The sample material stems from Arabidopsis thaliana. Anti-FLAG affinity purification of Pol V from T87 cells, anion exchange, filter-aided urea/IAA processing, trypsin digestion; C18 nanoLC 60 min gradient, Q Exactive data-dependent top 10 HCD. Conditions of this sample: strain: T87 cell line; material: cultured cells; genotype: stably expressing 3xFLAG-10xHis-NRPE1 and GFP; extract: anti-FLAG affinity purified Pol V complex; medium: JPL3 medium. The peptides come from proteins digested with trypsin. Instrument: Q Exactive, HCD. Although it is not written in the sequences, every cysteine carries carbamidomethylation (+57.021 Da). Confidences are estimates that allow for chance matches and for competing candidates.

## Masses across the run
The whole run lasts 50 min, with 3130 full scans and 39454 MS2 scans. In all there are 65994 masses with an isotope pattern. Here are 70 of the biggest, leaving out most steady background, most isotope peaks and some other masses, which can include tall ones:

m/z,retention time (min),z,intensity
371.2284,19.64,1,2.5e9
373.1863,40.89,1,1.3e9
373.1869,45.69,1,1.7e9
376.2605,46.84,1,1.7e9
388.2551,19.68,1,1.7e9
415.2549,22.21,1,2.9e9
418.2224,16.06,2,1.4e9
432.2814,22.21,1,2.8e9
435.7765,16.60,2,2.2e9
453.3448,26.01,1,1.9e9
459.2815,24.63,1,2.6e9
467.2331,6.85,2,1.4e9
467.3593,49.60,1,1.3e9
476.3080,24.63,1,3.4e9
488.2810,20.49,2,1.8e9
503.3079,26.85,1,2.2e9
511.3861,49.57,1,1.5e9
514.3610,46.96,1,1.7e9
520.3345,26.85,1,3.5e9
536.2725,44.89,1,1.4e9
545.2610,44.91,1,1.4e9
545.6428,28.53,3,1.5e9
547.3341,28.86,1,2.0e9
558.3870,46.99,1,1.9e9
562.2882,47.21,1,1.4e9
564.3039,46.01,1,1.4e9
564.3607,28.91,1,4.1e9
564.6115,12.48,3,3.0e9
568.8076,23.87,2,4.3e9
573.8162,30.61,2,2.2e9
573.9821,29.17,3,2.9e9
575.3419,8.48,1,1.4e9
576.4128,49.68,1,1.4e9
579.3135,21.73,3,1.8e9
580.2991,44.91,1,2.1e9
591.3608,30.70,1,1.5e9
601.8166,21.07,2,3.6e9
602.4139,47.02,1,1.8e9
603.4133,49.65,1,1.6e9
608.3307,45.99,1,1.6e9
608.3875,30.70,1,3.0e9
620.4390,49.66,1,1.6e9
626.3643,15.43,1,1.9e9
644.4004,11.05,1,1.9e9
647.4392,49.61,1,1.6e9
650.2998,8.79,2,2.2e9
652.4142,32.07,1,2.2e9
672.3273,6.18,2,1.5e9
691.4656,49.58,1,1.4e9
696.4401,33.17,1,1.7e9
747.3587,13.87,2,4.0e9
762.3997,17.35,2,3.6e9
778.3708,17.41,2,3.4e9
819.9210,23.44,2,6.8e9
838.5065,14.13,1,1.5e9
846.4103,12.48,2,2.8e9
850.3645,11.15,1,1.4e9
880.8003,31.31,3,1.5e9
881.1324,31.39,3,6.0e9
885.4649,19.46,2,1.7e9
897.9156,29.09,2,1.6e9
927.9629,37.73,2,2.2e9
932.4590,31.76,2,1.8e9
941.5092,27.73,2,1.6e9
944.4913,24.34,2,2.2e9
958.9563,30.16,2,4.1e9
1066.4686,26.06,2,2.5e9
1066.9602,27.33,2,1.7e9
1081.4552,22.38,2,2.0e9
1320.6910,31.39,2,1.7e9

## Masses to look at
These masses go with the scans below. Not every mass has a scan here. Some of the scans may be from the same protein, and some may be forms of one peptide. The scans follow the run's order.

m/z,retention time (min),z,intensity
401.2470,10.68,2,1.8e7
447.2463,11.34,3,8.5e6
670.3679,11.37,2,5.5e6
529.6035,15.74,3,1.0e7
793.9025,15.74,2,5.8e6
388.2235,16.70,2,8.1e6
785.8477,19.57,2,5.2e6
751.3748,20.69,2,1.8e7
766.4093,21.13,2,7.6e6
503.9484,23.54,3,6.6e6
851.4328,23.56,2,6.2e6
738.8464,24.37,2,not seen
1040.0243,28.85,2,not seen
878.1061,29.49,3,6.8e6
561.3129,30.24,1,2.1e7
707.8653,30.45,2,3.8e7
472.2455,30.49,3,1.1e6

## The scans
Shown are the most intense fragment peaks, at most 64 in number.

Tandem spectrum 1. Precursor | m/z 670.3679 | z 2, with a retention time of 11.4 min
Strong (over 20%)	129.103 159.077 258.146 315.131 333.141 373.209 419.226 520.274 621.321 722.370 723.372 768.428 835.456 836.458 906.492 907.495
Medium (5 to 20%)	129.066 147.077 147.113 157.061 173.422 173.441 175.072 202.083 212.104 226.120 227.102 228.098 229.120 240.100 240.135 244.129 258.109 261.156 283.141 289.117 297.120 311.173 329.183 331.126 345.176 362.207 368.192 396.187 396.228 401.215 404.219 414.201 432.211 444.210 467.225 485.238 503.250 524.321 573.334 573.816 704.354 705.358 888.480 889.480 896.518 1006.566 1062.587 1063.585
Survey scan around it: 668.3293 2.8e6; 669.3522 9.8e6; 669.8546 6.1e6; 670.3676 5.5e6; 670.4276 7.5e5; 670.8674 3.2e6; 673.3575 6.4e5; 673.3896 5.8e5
First choice: NSELKPGGAIPEK (0.90)
From: hypothetical protein (AT9943_LOCUS19789, A0A7G2FCY5)
Peaks accounted for: 129.103 = y1-18, 147.113 = y1, 202.083 = b2, 258.146 = y2-18, 331.126 = b3, 373.209 = y3, 444.210 = b4, 768.428 = y8, 896.518 = y9

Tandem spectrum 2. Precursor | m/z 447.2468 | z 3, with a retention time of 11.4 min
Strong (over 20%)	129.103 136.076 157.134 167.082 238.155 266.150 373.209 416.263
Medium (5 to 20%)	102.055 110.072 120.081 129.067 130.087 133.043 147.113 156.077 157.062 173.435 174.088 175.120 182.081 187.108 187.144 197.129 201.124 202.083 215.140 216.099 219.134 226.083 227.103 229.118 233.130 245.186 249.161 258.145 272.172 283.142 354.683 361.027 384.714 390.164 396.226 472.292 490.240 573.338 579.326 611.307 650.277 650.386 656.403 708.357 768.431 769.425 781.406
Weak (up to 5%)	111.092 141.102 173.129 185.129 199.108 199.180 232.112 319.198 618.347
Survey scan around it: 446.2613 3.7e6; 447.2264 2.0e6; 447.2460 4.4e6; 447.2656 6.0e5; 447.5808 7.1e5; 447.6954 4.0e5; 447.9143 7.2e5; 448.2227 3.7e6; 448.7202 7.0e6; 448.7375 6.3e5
Same neutral mass as scan 1, in a different charge state and at about the same time. Shared peaks include that scan's b2, y1, y3 and y8.
First choice: NSELKPGGAIPEK (0.90)
From: hypothetical protein (AT9943_LOCUS19789, A0A7G2FCY5)
Peaks accounted for: 102.055 = immonium E, 129.103 = y1-18, 130.087 = y1-17, 147.113 = y1, 174.088 = a2, 187.108 = y3(2+), 202.083 = b2, 258.145 = y2-18, 373.209 = y3, 384.714 = y8(2+), 768.431 = y8

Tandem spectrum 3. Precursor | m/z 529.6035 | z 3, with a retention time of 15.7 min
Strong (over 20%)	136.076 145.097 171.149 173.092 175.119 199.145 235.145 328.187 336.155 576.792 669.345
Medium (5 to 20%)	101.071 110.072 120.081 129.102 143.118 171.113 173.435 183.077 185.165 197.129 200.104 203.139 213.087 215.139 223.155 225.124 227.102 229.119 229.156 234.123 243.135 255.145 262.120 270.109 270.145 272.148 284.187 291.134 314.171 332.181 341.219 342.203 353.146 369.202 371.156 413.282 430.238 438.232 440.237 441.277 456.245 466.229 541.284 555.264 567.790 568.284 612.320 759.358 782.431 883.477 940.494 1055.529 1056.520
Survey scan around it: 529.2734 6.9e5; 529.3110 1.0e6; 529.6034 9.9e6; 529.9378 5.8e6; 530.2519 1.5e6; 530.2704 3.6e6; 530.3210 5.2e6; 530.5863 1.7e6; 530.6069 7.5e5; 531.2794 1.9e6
First choice: TAYVPN[+0.9840]GTIGATAGHR (0.99)
From: hypothetical protein (AT9943_LOCUS19789, A0A7G2FCY5)
Peaks accounted for: 110.072 = immonium H, 136.076 = immonium Y, 143.118 = internal IG-28, 145.097 = a2, 171.113 = internal IG, 173.092 = b2, 175.119 = y1, 197.129 = internal VP, 213.087 = internal PN[+0.9840], 215.139 = internal TI, 270.109 = internal PN[+0.9840]G, 336.155 = b3, 369.202 = y3, 371.156 = internal PN[+0.9840]GT, 440.237 = y4, 541.284 = y5, 567.790 = y12-18(2+), 568.284 = y12-17(2+), 576.792 = y12(2+), 612.320 = y6, 669.345 = y7, 782.431 = y8, 883.477 = y9, 940.494 = y10, 1055.529 = y11

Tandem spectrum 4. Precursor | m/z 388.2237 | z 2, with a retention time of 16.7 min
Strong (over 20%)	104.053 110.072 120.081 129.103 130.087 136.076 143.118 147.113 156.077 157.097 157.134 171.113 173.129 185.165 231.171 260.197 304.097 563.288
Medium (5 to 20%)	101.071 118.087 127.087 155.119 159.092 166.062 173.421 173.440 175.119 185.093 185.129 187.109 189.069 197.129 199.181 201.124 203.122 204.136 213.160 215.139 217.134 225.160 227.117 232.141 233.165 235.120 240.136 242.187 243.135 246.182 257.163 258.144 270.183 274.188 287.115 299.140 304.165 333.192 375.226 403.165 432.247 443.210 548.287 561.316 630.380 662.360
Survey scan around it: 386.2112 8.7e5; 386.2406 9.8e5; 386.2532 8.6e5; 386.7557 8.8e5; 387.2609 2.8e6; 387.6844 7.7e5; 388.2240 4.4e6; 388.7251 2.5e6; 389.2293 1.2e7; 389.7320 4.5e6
First choice: LVMGDLK (0.99)
From: hypothetical protein (AT9943_LOCUS16460, A0A7G2F0D8)
Peaks accounted for: 104.053 = immonium M, 129.103 = y1-18, 130.087 = y1-17, 147.113 = y1, 185.165 = a2, 213.160 = b2, 242.187 = y2-18, 260.197 = y2, 304.097 = internal MGD, 375.226 = y3, 403.165 = internal VMGD, 432.247 = y4, 563.288 = y5, 662.360 = y6

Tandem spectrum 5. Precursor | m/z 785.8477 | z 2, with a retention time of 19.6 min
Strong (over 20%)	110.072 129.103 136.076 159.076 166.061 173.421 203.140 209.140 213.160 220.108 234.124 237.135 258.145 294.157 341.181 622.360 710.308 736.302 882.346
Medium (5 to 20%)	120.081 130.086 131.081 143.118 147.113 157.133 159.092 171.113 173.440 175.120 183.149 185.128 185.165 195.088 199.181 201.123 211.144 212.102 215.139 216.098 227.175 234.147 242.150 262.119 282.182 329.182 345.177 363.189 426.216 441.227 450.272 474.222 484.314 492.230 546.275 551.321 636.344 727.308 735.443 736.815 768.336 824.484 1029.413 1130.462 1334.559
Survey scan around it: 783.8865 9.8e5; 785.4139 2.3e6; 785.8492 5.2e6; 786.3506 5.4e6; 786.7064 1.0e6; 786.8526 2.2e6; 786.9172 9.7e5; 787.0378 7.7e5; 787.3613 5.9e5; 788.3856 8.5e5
First choice: VHGFTFGDSMEESK (0.99)
From: hypothetical protein (AT9943_LOCUS19789, A0A7G2FCY5)
Peaks accounted for: 110.072 = immonium H, 120.081 = immonium F, 129.103 = y1-18, 130.086 = y1-17, 147.113 = y1, 209.140 = a2, 234.147 = y2, 237.135 = b2, 294.157 = b3, 345.177 = y3-18, 363.189 = y3, 441.227 = b4, 474.222 = y4-18, 492.230 = y4, 710.308 = y6, 727.308 = y13-18(2+), 736.302 = y13(2+), 882.346 = y8, 1029.413 = y9, 1130.462 = y10, 1334.559 = y12

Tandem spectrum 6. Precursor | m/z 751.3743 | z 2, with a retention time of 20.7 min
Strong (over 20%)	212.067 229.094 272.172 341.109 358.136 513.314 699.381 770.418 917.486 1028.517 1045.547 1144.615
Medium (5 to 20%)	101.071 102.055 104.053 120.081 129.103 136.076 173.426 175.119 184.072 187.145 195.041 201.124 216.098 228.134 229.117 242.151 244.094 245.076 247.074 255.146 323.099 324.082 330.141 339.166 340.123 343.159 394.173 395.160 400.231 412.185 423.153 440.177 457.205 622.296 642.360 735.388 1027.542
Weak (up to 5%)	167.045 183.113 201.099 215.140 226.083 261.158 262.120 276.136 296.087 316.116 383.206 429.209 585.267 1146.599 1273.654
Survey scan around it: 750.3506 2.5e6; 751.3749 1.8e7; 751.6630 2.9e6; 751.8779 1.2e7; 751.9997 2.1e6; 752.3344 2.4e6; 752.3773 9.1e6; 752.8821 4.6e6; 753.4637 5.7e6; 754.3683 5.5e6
First choice: NNEVQFAGEIQPR (0.99)
From: hypothetical protein (AT9943_LOCUS19789, A0A7G2FCY5)
Peaks accounted for: 101.071 = immonium Q, 102.055 = immonium E, 120.081 = immonium F, 175.119 = y1, 201.099 = a2, 201.124 = internal EV-28, 212.067 = b2-17, 216.098 = internal NE-28, 226.083 = internal NE-18, 228.134 = internal VQ, 229.094 = b2, 229.117 = internal EV, 242.151 = internal IQ, 244.094 = internal NE, 255.146 = y2-17, 272.172 = y2, 276.136 = internal QF, 330.141 = a3, 340.123 = b3-18, 341.109 = b3-17, 343.159 = internal NEV, 358.136 = b3, 383.206 = y3-17, 400.231 = y3, 429.209 = a4, 440.177 = b4-17, 457.205 = b4, 513.314 = y4, 585.267 = b5, 642.360 = y5, 699.381 = y6, 770.418 = y7, 917.486 = y8, 1027.542 = y9-18, 1028.517 = y9-17, 1045.547 = y9, 1144.615 = y10, 1273.654 = y11

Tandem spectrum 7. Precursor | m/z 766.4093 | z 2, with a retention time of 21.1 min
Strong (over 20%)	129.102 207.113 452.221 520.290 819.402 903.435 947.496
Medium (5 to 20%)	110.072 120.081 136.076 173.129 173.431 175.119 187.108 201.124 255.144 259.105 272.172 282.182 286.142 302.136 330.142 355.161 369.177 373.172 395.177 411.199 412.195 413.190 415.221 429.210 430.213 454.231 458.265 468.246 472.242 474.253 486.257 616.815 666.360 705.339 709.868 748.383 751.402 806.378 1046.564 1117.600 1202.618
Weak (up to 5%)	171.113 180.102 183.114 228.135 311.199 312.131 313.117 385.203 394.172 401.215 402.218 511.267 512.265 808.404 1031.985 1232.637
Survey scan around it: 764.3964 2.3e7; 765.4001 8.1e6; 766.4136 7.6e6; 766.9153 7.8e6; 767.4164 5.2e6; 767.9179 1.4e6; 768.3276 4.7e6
First choice: ISVDAVKPSDTFPR (0.99)
From: Glycine dehydrogenase (decarboxylating) 1, mitochondrial (GLDP1, Q94B78)
Peaks accounted for: 120.081 = immonium F, 171.113 = internal AV, 173.129 = a2, 175.119 = y1, 183.114 = b2-18, 187.108 = internal SV, 201.124 = b2, 255.144 = y2-17, 272.172 = y2, 282.182 = b3-18, 286.142 = internal VDA, 302.136 = internal SVD, 373.172 = internal SVDA, 402.218 = y3-17, 415.221 = b4, 458.265 = a5, 468.246 = b5-18, 474.253 = y8(2+), 486.257 = b5, 520.290 = y4, 616.815 = y11(2+), 709.868 = y13(2+), 819.402 = y7, 947.496 = y8, 1046.564 = y9, 1117.600 = y10, 1232.637 = y11

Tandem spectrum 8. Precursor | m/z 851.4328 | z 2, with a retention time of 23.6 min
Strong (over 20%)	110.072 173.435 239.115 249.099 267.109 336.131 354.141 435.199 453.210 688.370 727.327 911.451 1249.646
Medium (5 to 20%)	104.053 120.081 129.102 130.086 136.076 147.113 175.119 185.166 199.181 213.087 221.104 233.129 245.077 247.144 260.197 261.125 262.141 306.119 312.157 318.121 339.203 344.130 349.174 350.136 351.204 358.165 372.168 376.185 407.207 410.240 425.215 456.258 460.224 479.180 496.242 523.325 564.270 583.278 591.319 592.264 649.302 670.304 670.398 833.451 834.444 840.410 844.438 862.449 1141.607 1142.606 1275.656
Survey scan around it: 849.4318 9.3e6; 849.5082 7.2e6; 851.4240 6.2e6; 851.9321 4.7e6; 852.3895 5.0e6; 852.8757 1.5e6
First choice: HESVPLQAIGSSFSDK (0.99)
From: Plastidial pyruvate kinase 1, chloroplastic (PKP1, Q9LIK0)
Peaks accounted for: 110.072 = immonium H, 120.081 = immonium F, 129.102 = y1-18, 130.086 = y1-17, 147.113 = y1, 239.115 = a2, 249.099 = b2-18, 262.141 = y2, 267.109 = b2, 336.131 = b3-18, 339.203 = internal PLQ, 349.174 = y3, 350.136 = internal FSD, 354.141 = b3, 410.240 = internal PLQA, 425.215 = a4, 435.199 = b4-18, 453.210 = b4, 496.242 = y4, 523.325 = internal PLQAI, 583.278 = y5, 670.304 = y6, 727.327 = y7, 834.444 = a8, 840.410 = y8, 844.438 = b8-18, 862.449 = b8, 911.451 = y9, 1249.646 = y12

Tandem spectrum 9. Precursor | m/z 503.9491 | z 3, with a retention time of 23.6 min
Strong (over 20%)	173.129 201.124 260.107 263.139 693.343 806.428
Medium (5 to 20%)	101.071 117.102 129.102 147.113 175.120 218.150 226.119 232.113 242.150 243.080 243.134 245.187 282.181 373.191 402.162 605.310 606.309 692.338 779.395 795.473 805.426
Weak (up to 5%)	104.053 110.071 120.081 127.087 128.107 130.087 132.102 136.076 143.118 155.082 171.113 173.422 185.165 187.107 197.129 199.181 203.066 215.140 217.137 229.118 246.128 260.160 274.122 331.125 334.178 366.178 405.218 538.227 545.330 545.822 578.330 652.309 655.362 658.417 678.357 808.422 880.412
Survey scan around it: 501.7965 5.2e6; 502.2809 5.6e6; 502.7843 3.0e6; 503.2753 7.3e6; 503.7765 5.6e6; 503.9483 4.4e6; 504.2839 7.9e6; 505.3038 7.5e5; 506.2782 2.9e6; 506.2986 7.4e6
First choice: TVSDQAIHLDLVAK (0.90)
From: Large ribosomal subunit protein mL101 (rPPR4) (At1g60770, O22714)
Peaks accounted for: 101.071 = immonium Q, 110.071 = immonium H, 129.102 = y1-18, 130.087 = y1-17, 147.113 = y1, 173.129 = a2, 201.124 = b2, 218.150 = y2, 260.160 = a3, 331.125 = internal SDQ, 366.178 = internal HLD, 402.162 = internal SDQA, 545.330 = y5, 545.822 = y10-17(2+), 655.362 = y12(2+), 658.417 = y6, 795.473 = y7

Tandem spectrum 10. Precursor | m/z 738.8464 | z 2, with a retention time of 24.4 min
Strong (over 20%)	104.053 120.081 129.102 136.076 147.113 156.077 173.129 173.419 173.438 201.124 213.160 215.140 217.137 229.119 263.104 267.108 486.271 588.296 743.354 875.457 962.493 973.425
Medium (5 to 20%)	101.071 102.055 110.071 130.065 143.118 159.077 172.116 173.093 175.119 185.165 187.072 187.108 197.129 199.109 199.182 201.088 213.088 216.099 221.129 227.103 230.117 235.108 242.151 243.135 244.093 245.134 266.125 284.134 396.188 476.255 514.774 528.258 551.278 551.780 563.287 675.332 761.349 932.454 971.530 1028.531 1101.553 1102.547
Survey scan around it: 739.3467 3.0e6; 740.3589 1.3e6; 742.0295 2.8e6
First choice: FDAGLTESQMIQH (0.99)
From: Glycine dehydrogenase (decarboxylating) 1, mitochondrial (GLDP1, Q94B78)
Peaks accounted for: 101.071 = immonium Q, 102.055 = immonium E, 104.053 = immonium M, 110.071 = immonium H, 120.081 = immonium F, 156.077 = y1, 235.108 = a2, 242.151 = internal AGL, 244.093 = internal DAG, 263.104 = b2, 266.125 = y2-18, 267.108 = y2-17, 284.134 = y2, 528.258 = y4, 743.354 = y6, 973.425 = y8

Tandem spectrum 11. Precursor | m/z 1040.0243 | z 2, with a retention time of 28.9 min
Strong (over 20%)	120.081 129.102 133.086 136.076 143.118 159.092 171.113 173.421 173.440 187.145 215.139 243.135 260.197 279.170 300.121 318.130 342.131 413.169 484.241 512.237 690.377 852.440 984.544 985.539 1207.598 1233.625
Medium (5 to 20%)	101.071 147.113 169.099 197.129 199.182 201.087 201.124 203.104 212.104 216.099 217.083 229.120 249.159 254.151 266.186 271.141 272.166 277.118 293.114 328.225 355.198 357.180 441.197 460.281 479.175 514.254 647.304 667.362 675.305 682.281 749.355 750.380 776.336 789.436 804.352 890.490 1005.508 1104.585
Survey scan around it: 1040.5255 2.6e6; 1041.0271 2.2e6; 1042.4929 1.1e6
First choice: AVTTDTSGIEVDTVTEAELK (0.99)
From: Plastidial pyruvate kinase 1, chloroplastic (PKP1, Q9LIK0)
Peaks accounted for: 129.102 = y1-18, 143.118 = a2, 147.113 = y1, 171.113 = b2, 254.151 = b3-18, 260.197 = y2, 272.166 = b3, 355.198 = b4-18, 460.281 = y4, 690.377 = y6, 789.436 = y7, 890.490 = y8, 1005.508 = y9, 1104.585 = y10, 1233.625 = y11

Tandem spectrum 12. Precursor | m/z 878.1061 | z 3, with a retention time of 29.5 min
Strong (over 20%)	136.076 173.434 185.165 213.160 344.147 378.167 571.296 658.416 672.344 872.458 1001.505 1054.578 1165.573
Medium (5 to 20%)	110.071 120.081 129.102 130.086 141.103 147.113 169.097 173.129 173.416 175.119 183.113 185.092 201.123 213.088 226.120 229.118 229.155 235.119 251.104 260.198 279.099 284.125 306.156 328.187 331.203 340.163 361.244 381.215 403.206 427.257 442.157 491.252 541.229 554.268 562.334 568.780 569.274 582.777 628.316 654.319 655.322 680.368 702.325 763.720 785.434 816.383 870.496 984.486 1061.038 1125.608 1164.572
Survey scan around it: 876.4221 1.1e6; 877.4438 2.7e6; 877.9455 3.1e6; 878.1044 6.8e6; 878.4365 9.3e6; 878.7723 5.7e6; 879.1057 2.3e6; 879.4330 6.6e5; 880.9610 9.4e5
First choice: LDDPAGNSFIENPHAPSPDPSLTIK (0.90)
From: hypothetical protein (AT9943_LOCUS19789, A0A7G2FCY5)
Peaks accounted for: 110.071 = immonium H, 120.081 = immonium F, 129.102 = y1-18, 130.086 = y1-17, 147.113 = y1, 201.123 = a2, 226.120 = internal PAG, 229.118 = b2, 229.155 = y4-17(2+), 260.198 = y2, 284.125 = internal DPA, 306.156 = internal PHA, 340.163 = internal PAGN, 344.147 = b3, 361.244 = y3, 658.416 = y6, 680.368 = y13(2+), 763.720 = y22(3+), 870.496 = y8, 1054.578 = y10, 1061.038 = y20(2+), 1125.608 = y11

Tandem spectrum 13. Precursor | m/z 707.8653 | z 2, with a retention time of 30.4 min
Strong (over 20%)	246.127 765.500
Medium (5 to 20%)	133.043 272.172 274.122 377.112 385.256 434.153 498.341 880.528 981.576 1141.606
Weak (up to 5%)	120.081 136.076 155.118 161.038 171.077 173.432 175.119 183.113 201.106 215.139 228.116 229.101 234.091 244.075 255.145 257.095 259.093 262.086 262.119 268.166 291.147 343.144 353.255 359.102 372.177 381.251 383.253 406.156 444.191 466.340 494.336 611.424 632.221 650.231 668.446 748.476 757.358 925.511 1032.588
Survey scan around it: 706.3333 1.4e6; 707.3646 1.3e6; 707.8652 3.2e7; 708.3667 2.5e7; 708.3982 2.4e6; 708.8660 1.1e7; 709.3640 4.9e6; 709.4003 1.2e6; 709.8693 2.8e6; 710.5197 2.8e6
First choice: CLCTDPGLLLPR (0.99)
From: Plastidial pyruvate kinase 1, chloroplastic (PKP1, Q9LIK0)
Peaks accounted for: 133.043 = a1, 175.119 = y1, 234.091 = internal CT-28, 244.075 = internal CT-18, 246.127 = a2, 255.145 = y2-17, 262.086 = internal CT, 268.166 = internal PGL, 272.172 = y2, 274.122 = b2, 359.102 = internal CTD-18, 377.112 = internal CTD, 381.251 = internal PGLL, 383.253 = y7(2+), 385.256 = y3, 406.156 = a3, 434.153 = b3, 494.336 = internal PGLLL, 498.341 = y4, 611.424 = y5, 632.221 = b5-18, 650.231 = b5, 668.446 = y6, 748.476 = y7-17, 765.500 = y7, 880.528 = y8, 981.576 = y9, 1141.606 = y10

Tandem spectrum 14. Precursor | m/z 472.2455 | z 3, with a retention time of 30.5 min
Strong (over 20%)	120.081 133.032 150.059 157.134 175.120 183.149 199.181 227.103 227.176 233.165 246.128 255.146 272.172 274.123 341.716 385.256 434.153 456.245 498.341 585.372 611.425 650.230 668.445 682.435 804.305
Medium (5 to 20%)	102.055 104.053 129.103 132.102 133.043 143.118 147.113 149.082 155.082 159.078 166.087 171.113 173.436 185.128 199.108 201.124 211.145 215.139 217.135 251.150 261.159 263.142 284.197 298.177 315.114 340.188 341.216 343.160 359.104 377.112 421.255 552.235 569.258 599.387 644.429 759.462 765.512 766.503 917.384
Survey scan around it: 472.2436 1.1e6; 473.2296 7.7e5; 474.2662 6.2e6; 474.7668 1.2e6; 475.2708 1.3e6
The same neutral mass as scan 13, in a different charge state and at about the same time. Recurring here: scan 13's b3, b5, y1, y2, y3, y4, y5 and y6.
First choice: CLCTDPGLLLPR (0.99)
From: Plastidial pyruvate kinase 1, chloroplastic (PKP1, Q9LIK0)
Peaks accounted for: 133.043 = a1, 175.120 = y1, 246.128 = a2, 255.146 = y2-17, 272.172 = y2, 274.123 = b2, 284.197 = internal GLL, 359.104 = internal CTD-18, 377.112 = internal CTD, 385.256 = y3, 434.153 = b3, 498.341 = y4, 611.425 = y5, 650.230 = b5, 668.445 = y6, 804.305 = b7, 917.384 = b8

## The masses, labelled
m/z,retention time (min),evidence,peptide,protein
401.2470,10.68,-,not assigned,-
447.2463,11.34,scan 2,NSELKPGGAIPEK,hypothetical protein (A0A7G2FCY5)
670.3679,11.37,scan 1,NSELKPGGAIPEK,hypothetical protein (A0A7G2FCY5)
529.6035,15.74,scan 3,TAYVPN[+0.9840]GTIGATAGHR,hypothetical protein (A0A7G2FCY5)
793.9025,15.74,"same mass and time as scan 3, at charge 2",TAYVPN[+0.9840]GTIGATAGHR,hypothetical protein (A0A7G2FCY5)
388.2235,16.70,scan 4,LVMGDLK,hypothetical protein (A0A7G2F0D8)
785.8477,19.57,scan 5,VHGFTFGDSMEESK,hypothetical protein (A0A7G2FCY5)
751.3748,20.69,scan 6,NNEVQFAGEIQPR,hypothetical protein (A0A7G2FCY5)
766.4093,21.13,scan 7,ISVDAVKPSDTFPR,GLDP1
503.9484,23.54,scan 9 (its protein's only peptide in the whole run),TVSDQAIHLDLVAK,At1g60770 (rests on one peptide)
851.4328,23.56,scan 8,HESVPLQAIGSSFSDK,PKP1
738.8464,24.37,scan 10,FDAGLTESQMIQH,GLDP1
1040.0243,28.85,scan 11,AVTTDTSGIEVDTVTEAELK,PKP1
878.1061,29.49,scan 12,LDDPAGNSFIENPHAPSPDPSLTIK,hypothetical protein (A0A7G2FCY5)
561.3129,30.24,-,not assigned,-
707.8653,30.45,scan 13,CLCTDPGLLLPR,PKP1
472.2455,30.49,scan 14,CLCTDPGLLLPR,PKP1

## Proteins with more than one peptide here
- Scans 1, 2, 3, 5, 6 and 12: 5 peptides of hypothetical protein (AT9943_LOCUS19789, A0A7G2FCY5). These scans cover residues 71-83, 182-206, 241-256, 327-339 and 400-413 of its 498 residues.
- Scans 7 and 10: 2 peptides of Glycine dehydrogenase (decarboxylating) 1, mitochondrial (GLDP1, Q94B78). These scans cover residues 68-81 and 125-137 of its 1037 residues.
- Scans 8, 11, 13 and 14: 3 peptides of Plastidial pyruvate kinase 1, chloroplastic (PKP1, Q9LIK0). These scans cover residues 90-109, 260-271 and 469-484 of its 596 residues.